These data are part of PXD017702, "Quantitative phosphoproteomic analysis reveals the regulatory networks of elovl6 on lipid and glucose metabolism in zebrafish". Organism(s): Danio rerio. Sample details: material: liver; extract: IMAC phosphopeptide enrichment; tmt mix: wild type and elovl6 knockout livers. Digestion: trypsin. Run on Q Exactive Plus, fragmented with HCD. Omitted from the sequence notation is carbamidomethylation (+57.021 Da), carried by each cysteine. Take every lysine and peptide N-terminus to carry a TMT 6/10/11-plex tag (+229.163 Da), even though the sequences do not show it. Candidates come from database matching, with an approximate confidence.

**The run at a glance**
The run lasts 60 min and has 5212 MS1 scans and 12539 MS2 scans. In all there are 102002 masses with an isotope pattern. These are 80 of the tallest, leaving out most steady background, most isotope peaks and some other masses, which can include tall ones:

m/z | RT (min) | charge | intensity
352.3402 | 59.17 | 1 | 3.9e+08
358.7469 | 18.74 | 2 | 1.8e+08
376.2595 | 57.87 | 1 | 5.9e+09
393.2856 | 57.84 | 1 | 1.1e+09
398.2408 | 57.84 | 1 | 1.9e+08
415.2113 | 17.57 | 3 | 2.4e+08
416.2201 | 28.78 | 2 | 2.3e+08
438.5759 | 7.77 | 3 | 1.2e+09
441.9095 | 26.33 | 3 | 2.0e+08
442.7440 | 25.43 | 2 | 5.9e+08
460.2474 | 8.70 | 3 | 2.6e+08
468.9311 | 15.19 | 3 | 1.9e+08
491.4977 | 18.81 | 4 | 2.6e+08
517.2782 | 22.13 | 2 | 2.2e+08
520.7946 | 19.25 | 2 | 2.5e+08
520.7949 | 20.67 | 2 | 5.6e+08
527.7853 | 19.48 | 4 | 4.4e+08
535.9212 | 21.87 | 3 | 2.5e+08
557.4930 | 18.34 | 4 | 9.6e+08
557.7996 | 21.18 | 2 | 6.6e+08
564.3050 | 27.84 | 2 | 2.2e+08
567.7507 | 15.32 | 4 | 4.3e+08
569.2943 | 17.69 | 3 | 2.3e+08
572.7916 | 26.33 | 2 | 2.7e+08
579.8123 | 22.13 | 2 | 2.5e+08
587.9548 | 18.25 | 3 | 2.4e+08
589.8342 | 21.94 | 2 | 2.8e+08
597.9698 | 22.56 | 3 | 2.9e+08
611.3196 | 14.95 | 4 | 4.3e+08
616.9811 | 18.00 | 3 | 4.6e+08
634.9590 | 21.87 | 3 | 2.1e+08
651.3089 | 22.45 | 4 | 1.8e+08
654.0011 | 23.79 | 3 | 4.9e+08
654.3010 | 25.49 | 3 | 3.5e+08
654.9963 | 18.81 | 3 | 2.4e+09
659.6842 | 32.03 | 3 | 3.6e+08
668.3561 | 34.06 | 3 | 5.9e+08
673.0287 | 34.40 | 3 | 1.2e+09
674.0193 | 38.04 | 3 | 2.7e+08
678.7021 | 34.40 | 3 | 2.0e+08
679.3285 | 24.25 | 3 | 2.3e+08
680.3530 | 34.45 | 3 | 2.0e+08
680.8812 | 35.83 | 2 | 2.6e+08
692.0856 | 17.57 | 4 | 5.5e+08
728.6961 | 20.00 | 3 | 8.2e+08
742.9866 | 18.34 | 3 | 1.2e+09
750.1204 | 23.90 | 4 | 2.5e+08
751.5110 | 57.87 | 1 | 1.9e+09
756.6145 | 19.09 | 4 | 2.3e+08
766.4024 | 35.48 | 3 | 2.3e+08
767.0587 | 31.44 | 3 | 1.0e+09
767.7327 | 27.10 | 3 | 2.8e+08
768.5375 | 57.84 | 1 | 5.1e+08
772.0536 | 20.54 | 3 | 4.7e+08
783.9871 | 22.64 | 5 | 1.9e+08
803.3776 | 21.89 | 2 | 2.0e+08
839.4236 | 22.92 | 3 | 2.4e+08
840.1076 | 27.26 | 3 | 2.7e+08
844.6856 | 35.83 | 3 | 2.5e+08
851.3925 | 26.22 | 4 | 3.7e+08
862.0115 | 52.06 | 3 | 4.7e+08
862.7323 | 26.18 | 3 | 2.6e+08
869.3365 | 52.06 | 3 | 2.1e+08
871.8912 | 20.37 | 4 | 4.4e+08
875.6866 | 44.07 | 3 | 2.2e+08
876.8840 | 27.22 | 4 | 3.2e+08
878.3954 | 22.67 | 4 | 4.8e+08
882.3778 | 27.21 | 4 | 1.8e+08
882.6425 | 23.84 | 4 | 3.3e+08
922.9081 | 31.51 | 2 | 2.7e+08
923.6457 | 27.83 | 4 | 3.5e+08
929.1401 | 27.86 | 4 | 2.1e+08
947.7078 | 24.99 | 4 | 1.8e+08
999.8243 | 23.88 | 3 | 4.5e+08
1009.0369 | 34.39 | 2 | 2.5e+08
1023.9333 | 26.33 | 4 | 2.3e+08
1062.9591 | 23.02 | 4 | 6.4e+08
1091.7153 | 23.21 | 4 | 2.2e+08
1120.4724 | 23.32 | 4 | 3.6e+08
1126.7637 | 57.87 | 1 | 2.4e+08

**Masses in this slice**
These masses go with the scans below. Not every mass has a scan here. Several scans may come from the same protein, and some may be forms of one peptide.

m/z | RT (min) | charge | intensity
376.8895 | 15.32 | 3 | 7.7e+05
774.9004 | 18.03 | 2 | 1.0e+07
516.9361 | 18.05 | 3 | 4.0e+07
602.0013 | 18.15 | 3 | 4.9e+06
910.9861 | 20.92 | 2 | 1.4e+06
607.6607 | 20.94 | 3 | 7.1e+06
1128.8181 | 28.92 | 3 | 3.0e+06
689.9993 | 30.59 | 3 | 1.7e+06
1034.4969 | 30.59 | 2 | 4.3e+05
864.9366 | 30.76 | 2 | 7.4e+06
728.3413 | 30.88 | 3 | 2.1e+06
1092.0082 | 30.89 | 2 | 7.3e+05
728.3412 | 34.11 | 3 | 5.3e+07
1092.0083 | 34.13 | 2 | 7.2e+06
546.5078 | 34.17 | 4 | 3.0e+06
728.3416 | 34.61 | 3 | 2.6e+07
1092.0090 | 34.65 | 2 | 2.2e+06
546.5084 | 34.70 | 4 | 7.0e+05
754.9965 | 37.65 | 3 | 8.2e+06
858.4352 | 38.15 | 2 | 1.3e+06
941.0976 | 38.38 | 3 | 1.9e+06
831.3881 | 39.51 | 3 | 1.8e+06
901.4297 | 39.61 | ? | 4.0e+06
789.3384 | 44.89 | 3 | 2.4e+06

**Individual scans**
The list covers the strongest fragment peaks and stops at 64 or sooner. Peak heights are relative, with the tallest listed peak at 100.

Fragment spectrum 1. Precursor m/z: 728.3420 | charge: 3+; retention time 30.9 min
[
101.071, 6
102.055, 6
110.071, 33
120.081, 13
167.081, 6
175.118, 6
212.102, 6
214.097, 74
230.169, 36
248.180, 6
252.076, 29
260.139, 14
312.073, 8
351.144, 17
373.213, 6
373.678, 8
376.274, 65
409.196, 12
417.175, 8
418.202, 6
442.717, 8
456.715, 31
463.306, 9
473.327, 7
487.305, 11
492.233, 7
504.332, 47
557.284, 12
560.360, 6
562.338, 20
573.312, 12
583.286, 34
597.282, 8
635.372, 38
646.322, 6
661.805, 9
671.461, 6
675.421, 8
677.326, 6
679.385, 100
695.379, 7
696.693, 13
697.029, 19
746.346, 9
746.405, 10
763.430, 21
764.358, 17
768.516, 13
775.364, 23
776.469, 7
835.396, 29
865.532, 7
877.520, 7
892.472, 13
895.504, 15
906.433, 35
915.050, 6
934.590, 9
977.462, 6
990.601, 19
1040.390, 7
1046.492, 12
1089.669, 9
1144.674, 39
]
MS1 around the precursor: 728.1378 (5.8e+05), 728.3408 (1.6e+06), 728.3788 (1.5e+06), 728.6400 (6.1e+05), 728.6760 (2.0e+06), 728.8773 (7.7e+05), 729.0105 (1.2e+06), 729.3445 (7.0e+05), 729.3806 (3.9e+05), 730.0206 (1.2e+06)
Top hit: DTSSGSAAAS(+79.97)FEQMQK (99%)
Protein: Vitellogenin 6 precursor (vtg6, A0A8M1NG90)
Labelled peaks: 376.274 = y1; 504.332 = y2; 635.372 = y3; 763.430 = y4; 892.472 = y5; 677.326 = b5; 764.358 = b6; 835.396 = b7; 906.433 = b8; 977.462 = b9; 487.305 = y2-NH3; 746.405 = y4-NH3; 746.346 = b6-H2O; 1046.492 = b10-H3PO4; 101.071 = imm. Q; 102.055 = imm. E; 120.081 = imm. F; 230.169 = cleaved tag

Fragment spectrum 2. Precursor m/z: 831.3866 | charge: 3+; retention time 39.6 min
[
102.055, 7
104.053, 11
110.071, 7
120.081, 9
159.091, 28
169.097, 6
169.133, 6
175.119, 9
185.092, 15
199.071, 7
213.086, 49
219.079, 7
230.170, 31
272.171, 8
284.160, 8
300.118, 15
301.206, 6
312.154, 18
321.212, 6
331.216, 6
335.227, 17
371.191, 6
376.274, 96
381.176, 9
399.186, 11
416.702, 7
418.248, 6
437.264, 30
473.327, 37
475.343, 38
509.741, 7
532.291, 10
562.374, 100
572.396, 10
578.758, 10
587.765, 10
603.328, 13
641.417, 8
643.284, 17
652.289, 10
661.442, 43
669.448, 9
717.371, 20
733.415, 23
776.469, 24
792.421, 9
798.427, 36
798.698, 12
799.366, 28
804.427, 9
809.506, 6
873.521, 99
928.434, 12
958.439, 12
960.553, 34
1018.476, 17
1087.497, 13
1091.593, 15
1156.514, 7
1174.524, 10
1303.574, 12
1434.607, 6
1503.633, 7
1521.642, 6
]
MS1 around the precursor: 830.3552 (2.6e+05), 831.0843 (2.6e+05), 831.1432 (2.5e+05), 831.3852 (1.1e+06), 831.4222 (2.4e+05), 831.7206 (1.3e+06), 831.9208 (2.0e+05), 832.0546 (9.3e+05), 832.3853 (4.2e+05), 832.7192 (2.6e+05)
Top hit: TSNANDWS(+79.97)SEMSPDVSVK (75%); TSNANDWSS(+79.97)EMSPDVSVK (25%)
Too few site-determining ions to place the modification firmly.
Protein: Vitellogenin 6 precursor (vtg6, A0A8M1NG90)
Labelled peaks (first sequence): 376.274 = y1; 475.343 = y2; 562.374 = y3; 661.442 = y4; 776.469 = y5; 873.521 = y6; 437.264 = y6(2+); 960.553 = y7; 1091.593 = y8; 331.216 = b1; 418.248 = b2; 532.291 = b3; 603.328 = b4; 717.371 = b5; 1018.476 = b7; 1087.497 = b8-H3PO4; 1174.524 = b9-H3PO4; 1303.574 = b10-H3PO4; 1434.607 = b11-H3PO4; 1521.642 = b12-H3PO4; 185.092 = int. SP; 213.086 = int. PD; 219.079 = int. MS; 300.118 = int. SPD; 312.154 = int. PDV; 399.186 = int. SPDV; 102.055 = imm. E; 104.053 = imm. M; 159.091 = imm. W; 230.170 = cleaved tag

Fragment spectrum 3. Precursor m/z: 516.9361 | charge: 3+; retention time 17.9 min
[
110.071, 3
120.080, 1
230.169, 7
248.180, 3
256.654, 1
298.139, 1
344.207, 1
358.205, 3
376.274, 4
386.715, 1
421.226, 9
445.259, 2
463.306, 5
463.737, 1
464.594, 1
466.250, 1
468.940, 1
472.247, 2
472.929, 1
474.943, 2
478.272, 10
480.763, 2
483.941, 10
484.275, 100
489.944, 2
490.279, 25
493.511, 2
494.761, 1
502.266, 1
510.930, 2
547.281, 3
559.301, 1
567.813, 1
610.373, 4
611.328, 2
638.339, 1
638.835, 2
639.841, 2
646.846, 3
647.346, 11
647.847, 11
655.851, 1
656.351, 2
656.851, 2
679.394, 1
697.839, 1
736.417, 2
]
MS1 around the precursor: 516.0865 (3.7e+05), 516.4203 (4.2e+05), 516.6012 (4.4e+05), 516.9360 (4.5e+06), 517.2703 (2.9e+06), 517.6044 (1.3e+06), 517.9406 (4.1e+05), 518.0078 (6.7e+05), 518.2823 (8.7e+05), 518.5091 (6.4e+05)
Top hit: SAGNRGS(+79.97)FSK (99%)
Protein: Keratin 18a, tandem duplicate 2 (krt18a.2, F1R5D5) (or a close relative)
Labelled peaks: 376.274 = y1; 463.306 = y2; 610.373 = y3; 445.259 = b3; 559.301 = b4; 358.205 = b5(2+); 386.715 = b6(2+); 679.394 = y4-H3PO4; 736.417 = y5-H3PO4; 567.813 = y9-H3PO4(2+); 421.226 = b7-H3PO4(2+); 494.761 = b8-H3PO4(2+); 484.275 = parent-H3PO4(3+); 510.930 = parent-H2O(3+); 120.080 = imm. F; 230.169 = cleaved tag

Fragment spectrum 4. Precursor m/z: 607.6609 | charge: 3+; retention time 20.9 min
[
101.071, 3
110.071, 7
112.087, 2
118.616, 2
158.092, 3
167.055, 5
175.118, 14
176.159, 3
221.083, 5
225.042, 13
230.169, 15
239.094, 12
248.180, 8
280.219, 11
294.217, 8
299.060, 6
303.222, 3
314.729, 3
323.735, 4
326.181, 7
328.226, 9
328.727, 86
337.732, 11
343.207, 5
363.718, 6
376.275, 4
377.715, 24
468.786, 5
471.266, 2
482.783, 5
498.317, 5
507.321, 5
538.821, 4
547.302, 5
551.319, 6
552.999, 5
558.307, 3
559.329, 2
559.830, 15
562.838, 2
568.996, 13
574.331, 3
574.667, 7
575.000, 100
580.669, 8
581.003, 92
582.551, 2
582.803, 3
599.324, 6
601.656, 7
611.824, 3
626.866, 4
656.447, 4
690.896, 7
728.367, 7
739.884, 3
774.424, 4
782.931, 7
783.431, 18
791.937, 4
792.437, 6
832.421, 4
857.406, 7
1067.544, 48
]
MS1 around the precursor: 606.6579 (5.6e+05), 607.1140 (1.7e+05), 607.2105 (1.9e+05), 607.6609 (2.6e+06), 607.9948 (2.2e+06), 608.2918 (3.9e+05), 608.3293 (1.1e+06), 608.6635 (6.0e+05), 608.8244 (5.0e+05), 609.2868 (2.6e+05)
Top hit: KS(+79.97)PLEEQQPAR (99%)
Protein: Zinc finger homeobox protein 3 (zfhx3b, A0A8M9QI68)
Labelled peaks: 175.118 = y1; 343.207 = y3; 471.266 = y4; 599.324 = y5; 728.367 = y6; 857.406 = y7; 1067.544 = y9; 294.217 = b1(2+); 377.715 = b2(2+); 482.783 = b4(2+); 547.302 = b5(2+); 611.824 = b6(2+); 739.884 = b8(2+); 158.092 = y1-NH3; 326.181 = y3-NH3; 656.447 = b2-H3PO4; 328.727 = b2-H3PO4(2+); 498.317 = b5-H3PO4(2+); 562.838 = b6-H3PO4(2+); 626.866 = b7-H3PO4(2+); 690.896 = b8-H3PO4(2+); 575.000 = parent-H3PO4(3+); 601.656 = parent-H2O(3+); 101.071 = imm. Q; 112.087 = imm. R-NH3; 230.169 = cleaved tag

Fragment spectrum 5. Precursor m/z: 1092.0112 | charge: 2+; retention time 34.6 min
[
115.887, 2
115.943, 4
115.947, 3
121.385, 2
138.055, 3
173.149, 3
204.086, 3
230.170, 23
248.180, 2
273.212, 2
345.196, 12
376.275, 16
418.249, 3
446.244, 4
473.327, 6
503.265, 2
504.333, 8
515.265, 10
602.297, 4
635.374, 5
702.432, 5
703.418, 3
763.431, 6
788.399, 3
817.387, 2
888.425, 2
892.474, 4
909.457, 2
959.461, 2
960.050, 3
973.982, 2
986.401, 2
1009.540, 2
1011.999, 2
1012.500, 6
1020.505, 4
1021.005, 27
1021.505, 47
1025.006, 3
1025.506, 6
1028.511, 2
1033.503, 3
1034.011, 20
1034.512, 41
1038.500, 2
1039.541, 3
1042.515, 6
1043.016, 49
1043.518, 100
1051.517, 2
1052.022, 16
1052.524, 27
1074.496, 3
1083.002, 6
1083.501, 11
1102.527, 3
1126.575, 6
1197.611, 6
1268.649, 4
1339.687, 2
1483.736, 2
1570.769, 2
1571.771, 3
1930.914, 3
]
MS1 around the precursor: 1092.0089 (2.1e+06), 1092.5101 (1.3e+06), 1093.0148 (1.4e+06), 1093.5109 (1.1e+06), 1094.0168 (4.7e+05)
Same neutral mass as scan 1, at another charge, but 4 min later. A modification may sit on another residue here, which would move the fragments between the two sites. Recurring here: that scan's y1, y2, y3, y4 and y5.
Top hit: DTS(+79.97)SGSAAASFEQMQK (95%)
Protein: Vitellogenin 6 precursor (vtg6, A0A8M1NG90)
Labelled peaks: 376.275 = y1; 504.333 = y2; 635.374 = y3; 763.431 = y4; 892.474 = y5; 1039.541 = y6; 1126.575 = y7; 1197.611 = y8; 1268.649 = y9; 1339.687 = y10; 1483.736 = y12; 1570.769 = y13; 345.196 = b1; 446.244 = b2; 986.401 = b8; 515.265 = b3-H3PO4; 602.297 = b4-H3PO4; 817.387 = b7-H3PO4; 888.425 = b8-H3PO4; 959.461 = b9-H3PO4; 418.249 = a2; 1043.016 = parent-H3PO4(2+); 1083.002 = parent-H2O(2+); 1083.501 = parent-NH3(2+); 230.170 = cleaved tag; 1043.518 = parent-H3PO4(2+) iso1; 1571.771 = y13 iso1

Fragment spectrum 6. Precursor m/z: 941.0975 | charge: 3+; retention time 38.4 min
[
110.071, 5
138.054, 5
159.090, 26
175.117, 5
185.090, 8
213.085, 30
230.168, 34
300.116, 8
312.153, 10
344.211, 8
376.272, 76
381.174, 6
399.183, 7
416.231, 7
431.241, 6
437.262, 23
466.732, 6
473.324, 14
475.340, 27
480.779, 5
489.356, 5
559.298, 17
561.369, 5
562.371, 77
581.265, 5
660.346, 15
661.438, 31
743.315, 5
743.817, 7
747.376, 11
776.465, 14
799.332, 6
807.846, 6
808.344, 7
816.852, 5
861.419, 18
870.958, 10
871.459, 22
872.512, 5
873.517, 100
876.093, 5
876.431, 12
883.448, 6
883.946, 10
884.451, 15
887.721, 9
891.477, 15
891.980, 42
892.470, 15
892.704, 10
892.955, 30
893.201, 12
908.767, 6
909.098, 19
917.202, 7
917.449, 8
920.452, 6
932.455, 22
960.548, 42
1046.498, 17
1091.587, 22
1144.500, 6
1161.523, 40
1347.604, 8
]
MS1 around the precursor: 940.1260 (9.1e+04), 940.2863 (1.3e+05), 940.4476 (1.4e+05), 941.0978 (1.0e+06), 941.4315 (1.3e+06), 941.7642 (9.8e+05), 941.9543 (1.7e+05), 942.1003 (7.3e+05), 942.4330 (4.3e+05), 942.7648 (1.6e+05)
Top hit: NSQTSNANDWSS(+79.97)EMSPDVSVK (50%); NSQTSNANDWS(+79.97)SEMSPDVSVK (45%)
Too few site-determining ions to place the modification firmly.
Protein: Vitellogenin 6 precursor (vtg6, A0A8M1NG90)
Labelled peaks (first sequence): 376.272 = y1; 475.340 = y2; 562.371 = y3; 661.438 = y4; 776.465 = y5; 873.517 = y6; 437.262 = y6(2+); 960.548 = y7; 480.779 = y7(2+); 1091.587 = y8; 344.211 = b1; 431.241 = b2; 559.298 = b3; 660.346 = b4; 747.376 = b5; 861.419 = b6; 932.455 = b7; 1046.498 = b8; 1161.523 = b9; 1347.604 = b10; 1144.500 = b9-NH3; 185.090 = int. SP; 213.085 = int. PD; 300.116 = int. SPD; 312.153 = int. PDV; 399.183 = int. SPDV; 159.090 = imm. W; 230.168 = cleaved tag

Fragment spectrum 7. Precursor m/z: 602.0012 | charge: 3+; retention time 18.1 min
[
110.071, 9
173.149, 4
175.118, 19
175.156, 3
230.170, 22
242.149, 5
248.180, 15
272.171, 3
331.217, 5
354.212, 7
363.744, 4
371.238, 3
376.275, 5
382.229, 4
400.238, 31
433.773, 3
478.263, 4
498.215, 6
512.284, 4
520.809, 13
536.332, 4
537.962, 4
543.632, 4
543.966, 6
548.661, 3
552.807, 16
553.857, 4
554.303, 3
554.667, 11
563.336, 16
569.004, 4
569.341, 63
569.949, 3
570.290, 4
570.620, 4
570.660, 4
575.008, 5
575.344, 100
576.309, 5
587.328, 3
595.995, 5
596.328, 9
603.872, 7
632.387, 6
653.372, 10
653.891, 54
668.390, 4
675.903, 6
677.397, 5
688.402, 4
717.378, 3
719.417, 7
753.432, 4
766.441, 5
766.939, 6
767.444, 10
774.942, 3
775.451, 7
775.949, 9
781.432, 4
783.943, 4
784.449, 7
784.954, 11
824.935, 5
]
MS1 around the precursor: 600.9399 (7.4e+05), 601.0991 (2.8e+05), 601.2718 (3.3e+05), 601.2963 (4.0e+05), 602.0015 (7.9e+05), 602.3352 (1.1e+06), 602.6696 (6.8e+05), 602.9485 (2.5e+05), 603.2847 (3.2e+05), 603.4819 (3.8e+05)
Top hit: TS(+79.97)PAKQPGQPVR (99%)
Protein: Dihydropyrimidinase-related protein 2b isoform X1 (dpysl2b, A0AC58GKC7)
Labelled peaks: 175.118 = y1; 371.238 = y3; 653.372 = y6; 781.432 = y7; 653.891 = y10(2+); 331.217 = b1; 498.215 = b2; 512.284 = b5(2+); 576.309 = b6(2+); 717.378 = b9(2+); 354.212 = y3-NH3; 688.402 = y11-H3PO4(2+); 400.238 = b2-H3PO4; 668.390 = b9-H3PO4(2+); 569.341 = parent-H3PO4(3+); 595.995 = parent-H2O(3+); 596.328 = parent-NH3(3+); 230.170 = cleaved tag

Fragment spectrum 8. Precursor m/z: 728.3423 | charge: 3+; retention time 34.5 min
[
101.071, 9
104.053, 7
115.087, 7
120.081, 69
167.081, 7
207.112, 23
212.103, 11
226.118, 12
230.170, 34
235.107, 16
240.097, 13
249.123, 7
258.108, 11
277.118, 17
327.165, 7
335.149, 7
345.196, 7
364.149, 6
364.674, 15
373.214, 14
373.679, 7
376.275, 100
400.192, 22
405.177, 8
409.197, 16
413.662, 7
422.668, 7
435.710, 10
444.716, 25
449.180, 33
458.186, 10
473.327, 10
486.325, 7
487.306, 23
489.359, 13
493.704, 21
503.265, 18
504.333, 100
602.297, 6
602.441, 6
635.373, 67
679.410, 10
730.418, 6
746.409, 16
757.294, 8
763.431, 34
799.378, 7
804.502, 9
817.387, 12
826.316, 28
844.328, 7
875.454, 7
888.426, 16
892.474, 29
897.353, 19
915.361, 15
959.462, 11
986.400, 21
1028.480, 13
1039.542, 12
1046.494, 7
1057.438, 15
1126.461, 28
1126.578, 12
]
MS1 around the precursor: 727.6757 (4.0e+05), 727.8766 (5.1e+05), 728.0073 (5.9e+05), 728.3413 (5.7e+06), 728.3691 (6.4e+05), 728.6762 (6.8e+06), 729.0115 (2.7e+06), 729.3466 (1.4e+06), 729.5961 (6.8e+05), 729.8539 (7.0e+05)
The same precursor as scan 1, but 4 min later. A modification may sit on another residue here, which would move the fragments between the two sites. The peaks in common include that scan's y1, y2, y3, y4 and y5.
Top hit: DTS(+79.97)SGSAAASFEQMQK (55%); DTSS(+79.97)GSAAASFEQMQK (25%); DT(+79.97)SSGSAAASFEQMQK (20%)
Too few site-determining ions to place the modification firmly.
Protein: Vitellogenin 6 precursor (vtg6, A0A8M1NG90)
Labelled peaks (first sequence): 376.275 = y1; 504.333 = y2; 635.373 = y3; 763.431 = y4; 892.474 = y5; 1039.542 = y6; 1126.578 = y7; 345.196 = b1; 757.294 = b5; 844.328 = b6; 915.361 = b7; 986.400 = b8; 1057.438 = b9; 486.325 = y2-H2O; 487.306 = y2-NH3; 746.409 = y4-NH3; 875.454 = y5-NH3; 602.297 = b4-H3PO4; 826.316 = b6-H2O; 817.387 = b7-H3PO4; 897.353 = b7-H2O; 888.426 = b8-H3PO4; 959.462 = b9-H3PO4; 1046.494 = b10-H3PO4; 1126.461 = b10-H2O; 207.112 = int. SF-CO; 235.107 = int. SF; 240.097 = int. EQ-H2O; 249.123 = int. FE-CO; 258.108 = int. EQ; 277.118 = int. FE; 364.149 = int. SFE; 405.177 = int. FEQ; 101.071 = imm. Q; 104.053 = imm. M; 120.081 = imm. F; 230.170 = cleaved tag

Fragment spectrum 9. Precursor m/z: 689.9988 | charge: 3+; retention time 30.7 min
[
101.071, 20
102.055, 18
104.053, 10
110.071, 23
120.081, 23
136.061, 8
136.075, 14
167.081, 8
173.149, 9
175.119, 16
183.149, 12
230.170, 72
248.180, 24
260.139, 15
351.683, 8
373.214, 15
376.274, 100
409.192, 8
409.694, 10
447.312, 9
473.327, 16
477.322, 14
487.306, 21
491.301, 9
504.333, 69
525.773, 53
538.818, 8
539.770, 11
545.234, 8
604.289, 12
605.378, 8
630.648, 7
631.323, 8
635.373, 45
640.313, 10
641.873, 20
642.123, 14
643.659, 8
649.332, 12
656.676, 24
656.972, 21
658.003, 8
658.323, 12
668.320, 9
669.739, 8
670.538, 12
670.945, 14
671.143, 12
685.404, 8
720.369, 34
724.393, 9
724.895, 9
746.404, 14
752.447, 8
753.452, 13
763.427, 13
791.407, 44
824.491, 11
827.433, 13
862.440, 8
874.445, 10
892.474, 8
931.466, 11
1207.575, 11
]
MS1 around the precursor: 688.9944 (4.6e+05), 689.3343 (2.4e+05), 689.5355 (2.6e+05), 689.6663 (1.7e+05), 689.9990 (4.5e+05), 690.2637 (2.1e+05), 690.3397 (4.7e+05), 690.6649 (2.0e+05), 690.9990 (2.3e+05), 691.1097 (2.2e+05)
Relative to scan 1, the neutral mass is about 115.03 Da lighter. Shared peaks include that scan's y1, y2, y3, y4 and y5. Shifted by that mass: scan 1's b6 to 649.332 (b5 here), b7 to 720.369 (b6 here), b8 to 791.407 (b7 here), b9 to 862.440 (b8 here).
Top hit: TSSGSAAAS(+79.97)FEQMQK (99%)
Protein: Vitellogenin 6 precursor (vtg6, A0A8M1NG90)
Labelled peaks: 376.274 = y1; 504.333 = y2; 635.373 = y3; 763.427 = y4; 892.474 = y5; 649.332 = b5; 720.369 = b6; 791.407 = b7; 862.440 = b8; 487.306 = y2-NH3; 746.404 = y4-NH3; 631.323 = b5-H2O; 931.466 = b9-H3PO4; 1207.575 = b11-H3PO4; 101.071 = imm. Q; 102.055 = imm. E; 104.053 = imm. M; 120.081 = imm. F; 230.170 = cleaved tag

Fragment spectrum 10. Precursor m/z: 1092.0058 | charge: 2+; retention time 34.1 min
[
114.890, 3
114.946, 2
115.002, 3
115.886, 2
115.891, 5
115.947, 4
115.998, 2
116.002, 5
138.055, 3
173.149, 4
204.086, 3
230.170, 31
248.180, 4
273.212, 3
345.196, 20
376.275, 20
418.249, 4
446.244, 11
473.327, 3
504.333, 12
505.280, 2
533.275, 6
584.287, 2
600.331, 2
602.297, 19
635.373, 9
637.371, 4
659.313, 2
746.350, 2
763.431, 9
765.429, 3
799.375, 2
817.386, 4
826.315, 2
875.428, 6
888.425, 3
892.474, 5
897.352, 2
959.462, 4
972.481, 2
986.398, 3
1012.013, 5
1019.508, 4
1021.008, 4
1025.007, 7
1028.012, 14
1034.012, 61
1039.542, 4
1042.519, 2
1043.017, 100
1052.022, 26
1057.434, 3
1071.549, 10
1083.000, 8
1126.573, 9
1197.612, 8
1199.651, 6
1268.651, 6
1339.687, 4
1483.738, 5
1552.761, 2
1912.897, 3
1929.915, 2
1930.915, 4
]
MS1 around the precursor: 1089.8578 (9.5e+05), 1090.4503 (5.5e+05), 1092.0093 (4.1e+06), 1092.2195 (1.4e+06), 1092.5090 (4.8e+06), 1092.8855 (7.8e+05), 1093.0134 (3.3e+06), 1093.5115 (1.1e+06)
Same neutral mass as scan 1, at another charge, but 3 min later. A modification may sit on another residue here, which would move the fragments between the two sites. Recurring here: scan 1's y1, y2, y3, y4 and y5.
Top hit: DTSS(+79.97)GSAAASFEQMQK (98%)
Protein: Vitellogenin 6 precursor (vtg6, A0A8M1NG90)
Labelled peaks: 376.275 = y1; 504.333 = y2; 635.373 = y3; 763.431 = y4; 892.474 = y5; 1039.542 = y6; 1126.573 = y7; 1197.612 = y8; 1268.651 = y9; 1339.687 = y10; 1483.738 = y12; 345.196 = b1; 446.244 = b2; 533.275 = b3; 986.398 = b8; 1057.434 = b9; 1552.761 = y13-H3PO4; 602.297 = b4-H3PO4; 659.313 = b5-H3PO4; 746.350 = b6-H3PO4; 826.315 = b6-H2O; 817.386 = b7-H3PO4; 897.352 = b7-H2O; 888.425 = b8-H3PO4; 959.462 = b9-H3PO4; 418.249 = a2; 505.280 = a3; 1043.017 = parent-H3PO4(2+); 1083.000 = parent-H2O(2+); 230.170 = cleaved tag

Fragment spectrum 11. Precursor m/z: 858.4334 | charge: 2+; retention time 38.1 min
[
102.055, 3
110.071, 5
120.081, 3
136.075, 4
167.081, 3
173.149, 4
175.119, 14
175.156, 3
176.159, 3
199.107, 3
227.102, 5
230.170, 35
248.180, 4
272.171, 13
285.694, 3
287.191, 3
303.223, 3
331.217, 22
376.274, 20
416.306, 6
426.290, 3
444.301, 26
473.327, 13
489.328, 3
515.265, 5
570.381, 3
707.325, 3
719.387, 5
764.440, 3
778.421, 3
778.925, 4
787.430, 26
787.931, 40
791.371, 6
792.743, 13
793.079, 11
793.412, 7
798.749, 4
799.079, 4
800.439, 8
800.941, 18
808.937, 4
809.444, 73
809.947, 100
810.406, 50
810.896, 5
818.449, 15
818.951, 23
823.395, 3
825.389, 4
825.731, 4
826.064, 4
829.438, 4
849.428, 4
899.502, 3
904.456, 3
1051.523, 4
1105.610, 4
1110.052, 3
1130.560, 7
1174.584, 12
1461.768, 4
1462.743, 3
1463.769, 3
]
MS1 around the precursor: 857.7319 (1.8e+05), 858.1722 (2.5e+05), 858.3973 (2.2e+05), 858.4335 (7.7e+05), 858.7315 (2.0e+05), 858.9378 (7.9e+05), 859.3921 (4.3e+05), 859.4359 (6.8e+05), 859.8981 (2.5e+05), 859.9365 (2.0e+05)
Top hit: TLPTS(+79.97)TSICSIAR (35%); TLPTSTS(+79.97)ICSIAR (25%); TLPT(+79.97)STSICSIAR (15%); TLPTST(+79.97)SICSIAR (10%)
Too few site-determining ions to place the modification firmly.
Protein: Multivesicular body subunit 12Bb isoform X1 (mvb12bb, A0AC58G5S1)
Labelled peaks (first sequence): 175.119 = y1; 719.387 = y6; 331.217 = b1; 444.301 = b2; 1174.584 = y11-H3PO4; 426.290 = b2-H2O; 899.502 = b7-H3PO4; 303.223 = a1; 416.306 = a2; 809.444 = parent-H3PO4(2+); 849.428 = parent-H2O(2+); 230.170 = cleaved tag; 809.947 = parent-H3PO4(2+) iso1

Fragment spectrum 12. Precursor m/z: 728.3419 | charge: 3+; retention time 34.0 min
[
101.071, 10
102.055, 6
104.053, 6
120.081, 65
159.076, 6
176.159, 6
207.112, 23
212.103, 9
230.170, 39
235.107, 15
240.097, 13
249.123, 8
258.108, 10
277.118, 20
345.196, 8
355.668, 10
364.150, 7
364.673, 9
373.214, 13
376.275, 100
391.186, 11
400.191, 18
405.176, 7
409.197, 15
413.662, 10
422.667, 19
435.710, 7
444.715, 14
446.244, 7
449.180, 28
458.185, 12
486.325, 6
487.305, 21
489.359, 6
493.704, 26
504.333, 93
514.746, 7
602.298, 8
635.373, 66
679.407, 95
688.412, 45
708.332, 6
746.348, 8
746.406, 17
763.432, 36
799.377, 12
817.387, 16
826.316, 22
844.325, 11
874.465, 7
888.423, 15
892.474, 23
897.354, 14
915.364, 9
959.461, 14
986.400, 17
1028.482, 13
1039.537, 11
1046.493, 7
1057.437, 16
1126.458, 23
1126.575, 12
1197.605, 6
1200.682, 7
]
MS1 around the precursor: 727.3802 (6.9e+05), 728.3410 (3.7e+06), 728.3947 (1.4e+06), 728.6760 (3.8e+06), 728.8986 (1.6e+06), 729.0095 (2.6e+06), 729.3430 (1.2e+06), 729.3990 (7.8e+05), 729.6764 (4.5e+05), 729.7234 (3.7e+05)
Same precursor as scan 1, but 3 min later. A modification may sit on another residue here, which would move the fragments between the two sites. Recurring here: that scan's y1, y2, y3, y4 and y5.
Top hit: DTS(+79.97)SGSAAASFEQMQK (55%); DTSS(+79.97)GSAAASFEQMQK (40%)
Too few site-determining ions to place the modification firmly.
Protein: Vitellogenin 6 precursor (vtg6, A0A8M1NG90)
Labelled peaks (first sequence): 376.275 = y1; 504.333 = y2; 635.373 = y3; 763.432 = y4; 892.474 = y5; 1039.537 = y6; 1126.575 = y7; 1197.605 = y8; 345.196 = b1; 446.244 = b2; 844.325 = b6; 915.364 = b7; 986.400 = b8; 1057.437 = b9; 486.325 = y2-H2O; 487.305 = y2-NH3; 746.406 = y4-NH3; 874.465 = y5-H2O; 602.298 = b4-H3PO4; 746.348 = b6-H3PO4; 826.316 = b6-H2O; 817.387 = b7-H3PO4; 897.354 = b7-H2O; 888.423 = b8-H3PO4; 959.461 = b9-H3PO4; 1046.493 = b10-H3PO4; 1126.458 = b10-H2O; 159.076 = int. SA; 207.112 = int. SF-CO; 235.107 = int. SF; 240.097 = int. EQ-H2O; 249.123 = int. FE-CO; 258.108 = int. EQ; 277.118 = int. FE; 364.150 = int. SFE; 405.176 = int. FEQ; 101.071 = imm. Q; 102.055 = imm. E; 104.053 = imm. M; 120.081 = imm. F; 230.170 = cleaved tag

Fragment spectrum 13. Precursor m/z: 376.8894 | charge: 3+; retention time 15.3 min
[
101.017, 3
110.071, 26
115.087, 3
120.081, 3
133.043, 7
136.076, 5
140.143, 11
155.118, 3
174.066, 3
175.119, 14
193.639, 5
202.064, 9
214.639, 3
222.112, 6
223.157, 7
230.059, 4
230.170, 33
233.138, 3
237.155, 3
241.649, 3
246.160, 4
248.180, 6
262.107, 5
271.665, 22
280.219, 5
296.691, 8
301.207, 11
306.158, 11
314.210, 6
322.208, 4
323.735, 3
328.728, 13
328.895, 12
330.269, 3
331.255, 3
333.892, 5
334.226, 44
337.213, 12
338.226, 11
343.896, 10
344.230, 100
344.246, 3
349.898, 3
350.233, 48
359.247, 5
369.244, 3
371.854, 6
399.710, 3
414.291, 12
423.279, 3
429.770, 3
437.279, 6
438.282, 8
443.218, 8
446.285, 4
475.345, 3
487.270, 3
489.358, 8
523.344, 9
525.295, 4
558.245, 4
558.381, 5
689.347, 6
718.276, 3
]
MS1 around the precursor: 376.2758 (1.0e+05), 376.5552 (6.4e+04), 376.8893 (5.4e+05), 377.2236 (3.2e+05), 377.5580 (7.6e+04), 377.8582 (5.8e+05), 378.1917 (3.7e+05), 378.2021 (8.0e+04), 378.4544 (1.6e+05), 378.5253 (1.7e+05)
Top hit: unidentified

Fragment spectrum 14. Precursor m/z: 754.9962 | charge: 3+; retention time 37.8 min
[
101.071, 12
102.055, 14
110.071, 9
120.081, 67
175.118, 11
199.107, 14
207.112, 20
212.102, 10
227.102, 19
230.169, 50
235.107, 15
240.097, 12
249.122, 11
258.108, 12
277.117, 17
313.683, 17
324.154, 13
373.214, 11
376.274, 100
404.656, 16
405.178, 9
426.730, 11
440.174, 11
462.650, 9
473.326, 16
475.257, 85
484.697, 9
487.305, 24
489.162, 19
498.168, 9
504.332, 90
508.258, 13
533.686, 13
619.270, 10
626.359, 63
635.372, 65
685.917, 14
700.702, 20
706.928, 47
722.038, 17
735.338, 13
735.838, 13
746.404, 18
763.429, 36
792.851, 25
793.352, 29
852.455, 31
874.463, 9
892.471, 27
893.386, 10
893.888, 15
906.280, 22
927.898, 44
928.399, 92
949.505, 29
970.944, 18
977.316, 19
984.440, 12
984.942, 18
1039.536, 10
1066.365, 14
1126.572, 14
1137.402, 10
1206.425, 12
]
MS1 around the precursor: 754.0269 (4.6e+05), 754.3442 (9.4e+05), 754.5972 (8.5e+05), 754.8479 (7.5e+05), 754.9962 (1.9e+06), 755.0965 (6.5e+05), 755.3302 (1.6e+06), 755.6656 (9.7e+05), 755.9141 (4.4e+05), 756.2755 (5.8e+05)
Compared with scan 5, this peptide measures about 79.96 Da heavier. Recurring here: that scan's y1, y2, y3, y4, y5, y6 and y7. Moved by the same mass: scan 5's b8 to 1066.365.
Top hit: DTS(+79.97)S(+79.97)GSAAASFEQMQK (50%); DT(+79.97)SS(+79.97)GSAAASFEQMQK (25%); DT(+79.97)S(+79.97)SGSAAASFEQMQK (20%)
Too few site-determining ions to place the modification firmly.
Protein: Vitellogenin 6 precursor (vtg6, A0A8M1NG90)
Labelled peaks (first sequence): 376.274 = y1; 504.332 = y2; 635.372 = y3; 763.429 = y4; 892.471 = y5; 1039.536 = y6; 1126.572 = y7; 1066.365 = b8; 1137.402 = b9; 487.305 = y2-NH3; 746.404 = y4-NH3; 874.463 = y5-H2O; 906.280 = b6-H2O; 977.316 = b7-H2O; 1206.425 = b10-H2O; 405.178 = int. FEQ; 101.071 = imm. Q; 102.055 = imm. E; 120.081 = imm. F; 230.169 = cleaved tag

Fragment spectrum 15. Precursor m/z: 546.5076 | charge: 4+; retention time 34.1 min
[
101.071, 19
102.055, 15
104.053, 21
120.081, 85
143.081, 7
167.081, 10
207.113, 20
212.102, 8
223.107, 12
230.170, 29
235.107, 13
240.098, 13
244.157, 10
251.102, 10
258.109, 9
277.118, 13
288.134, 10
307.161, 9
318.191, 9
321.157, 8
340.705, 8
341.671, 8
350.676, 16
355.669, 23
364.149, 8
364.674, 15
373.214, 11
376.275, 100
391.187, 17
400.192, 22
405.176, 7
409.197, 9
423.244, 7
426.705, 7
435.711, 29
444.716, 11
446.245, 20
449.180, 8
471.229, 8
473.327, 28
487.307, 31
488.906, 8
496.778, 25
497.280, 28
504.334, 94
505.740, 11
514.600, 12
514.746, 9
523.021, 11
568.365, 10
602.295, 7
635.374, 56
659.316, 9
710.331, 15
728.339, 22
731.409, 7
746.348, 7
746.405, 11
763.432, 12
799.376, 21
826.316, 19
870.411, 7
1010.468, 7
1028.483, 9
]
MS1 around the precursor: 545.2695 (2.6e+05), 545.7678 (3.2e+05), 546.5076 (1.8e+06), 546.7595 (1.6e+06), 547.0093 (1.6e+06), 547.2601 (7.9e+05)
Same neutral mass as scan 1, at another charge, but 3 min later. A modification may sit on another residue here, which would move the fragments between the two sites. Recurring here: that scan's y1, y2, y3 and y4.
Top hit: DTS(+79.97)SGSAAASFEQMQK (50%); DTSS(+79.97)GSAAASFEQMQK (40%)
Too few site-determining ions to place the modification firmly.
Protein: Vitellogenin 6 precursor (vtg6, A0A8M1NG90)
Labelled peaks (first sequence): 376.275 = y1; 504.334 = y2; 635.374 = y3; 318.191 = y3(2+); 763.432 = y4; 446.245 = b2; 487.307 = y2-NH3; 244.157 = y2-NH3(2+); 746.405 = y4-NH3; 602.295 = b4-H3PO4; 659.316 = b5-H3PO4; 746.348 = b6-H3PO4; 826.316 = b6-H2O; 728.339 = parent(3+); 143.081 = int. AA; 207.113 = int. SF-CO; 235.107 = int. SF; 240.098 = int. EQ-H2O; 258.109 = int. EQ; 277.118 = int. FE; 364.149 = int. SFE; 405.176 = int. FEQ; 101.071 = imm. Q; 102.055 = imm. E; 104.053 = imm. M; 120.081 = imm. F; 230.170 = cleaved tag

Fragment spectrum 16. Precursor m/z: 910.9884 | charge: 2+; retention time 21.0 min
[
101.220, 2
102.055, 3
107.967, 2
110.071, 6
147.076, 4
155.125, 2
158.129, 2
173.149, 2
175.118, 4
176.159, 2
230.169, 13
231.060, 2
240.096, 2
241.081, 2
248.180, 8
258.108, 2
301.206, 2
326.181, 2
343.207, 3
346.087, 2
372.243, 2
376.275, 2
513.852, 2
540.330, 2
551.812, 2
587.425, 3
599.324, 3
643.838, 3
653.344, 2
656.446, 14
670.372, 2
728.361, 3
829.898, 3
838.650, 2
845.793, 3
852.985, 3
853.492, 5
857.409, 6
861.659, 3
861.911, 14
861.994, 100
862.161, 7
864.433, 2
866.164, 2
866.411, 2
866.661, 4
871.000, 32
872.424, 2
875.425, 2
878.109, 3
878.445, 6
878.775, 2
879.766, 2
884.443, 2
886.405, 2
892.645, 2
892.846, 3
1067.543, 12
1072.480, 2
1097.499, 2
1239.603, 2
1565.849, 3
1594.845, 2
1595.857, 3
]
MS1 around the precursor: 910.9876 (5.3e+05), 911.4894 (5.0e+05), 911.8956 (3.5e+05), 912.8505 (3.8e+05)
The same neutral mass as scan 4, in a different charge state and at about the same time. Shared peaks include scan 4's y1, y3, y5, y6, y7 and y9.
Top hit: KS(+79.97)PLEEQQPAR (99%)
Protein: Zinc finger homeobox protein 3 (zfhx3b, A0A8M9QI68)
Labelled peaks: 175.118 = y1; 343.207 = y3; 599.324 = y5; 728.361 = y6; 857.409 = y7; 1067.543 = y9; 587.425 = b1; 326.181 = y3-NH3; 656.446 = b2-H3PO4; 861.994 = parent-H3PO4(2+); 240.096 = int. EQ-H2O; 258.108 = int. EQ; 102.055 = imm. E; 230.169 = cleaved tag

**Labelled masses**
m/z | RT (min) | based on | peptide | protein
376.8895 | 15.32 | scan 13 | unknown | -
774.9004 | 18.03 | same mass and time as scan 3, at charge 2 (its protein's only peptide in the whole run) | SAGNRGS(+79.97)FSK | krt18a.2 (or a close relative) (rests on one peptide)
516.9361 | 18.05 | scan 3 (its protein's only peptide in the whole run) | SAGNRGS(+79.97)FSK | krt18a.2 (or a close relative) (rests on one peptide)
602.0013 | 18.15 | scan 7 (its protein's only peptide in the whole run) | TS(+79.97)PAKQPGQPVR | dpysl2b (rests on one peptide)
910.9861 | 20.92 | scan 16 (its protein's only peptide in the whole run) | KS(+79.97)PLEEQQPAR | zfhx3b (rests on one peptide)
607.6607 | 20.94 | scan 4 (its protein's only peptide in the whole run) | KS(+79.97)PLEEQQPAR | zfhx3b (rests on one peptide)
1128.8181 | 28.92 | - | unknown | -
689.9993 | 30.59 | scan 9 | TSSGSAAAS(+79.97)FEQMQK | vtg6
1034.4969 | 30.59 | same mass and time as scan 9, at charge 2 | TSSGSAAAS(+79.97)FEQMQK | vtg6
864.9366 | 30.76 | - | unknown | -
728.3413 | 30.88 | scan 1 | DTSSGSAAAS(+79.97)FEQMQK | vtg6
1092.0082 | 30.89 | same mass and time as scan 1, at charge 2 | DTSSGSAAAS(+79.97)FEQMQK | vtg6
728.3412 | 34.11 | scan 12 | DTS(+79.97)SGSAAASFEQMQK (site uncertain) | vtg6
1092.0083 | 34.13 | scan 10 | DTSS(+79.97)GSAAASFEQMQK | vtg6
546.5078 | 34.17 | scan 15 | DTS(+79.97)SGSAAASFEQMQK (site uncertain) | vtg6
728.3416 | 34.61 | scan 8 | DTS(+79.97)SGSAAASFEQMQK (site uncertain) | vtg6
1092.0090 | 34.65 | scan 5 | DTS(+79.97)SGSAAASFEQMQK | vtg6
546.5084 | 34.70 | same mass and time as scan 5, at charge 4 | DTS(+79.97)SGSAAASFEQMQK | vtg6
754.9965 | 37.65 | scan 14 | DTS(+79.97)S(+79.97)GSAAASFEQMQK (site uncertain) | vtg6
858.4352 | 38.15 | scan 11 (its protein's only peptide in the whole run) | TLPTS(+79.97)TSICSIAR (site uncertain) | mvb12bb (rests on one peptide)
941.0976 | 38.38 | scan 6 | NSQTSNANDWSS(+79.97)EMSPDVSVK (site uncertain) | vtg6
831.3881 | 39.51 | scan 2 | TSNANDWS(+79.97)SEMSPDVSVK (site uncertain) | vtg6
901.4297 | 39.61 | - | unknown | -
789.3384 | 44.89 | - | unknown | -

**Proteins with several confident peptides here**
- Scans 1, 2, 5, 6, 8, 9, 10, 12, 14 and 15: 4 peptides of Vitellogenin 6 precursor (vtg6, A0A8M1NG90). These scans cover residues 952-972 and 1156-1171 of its 1374 residues.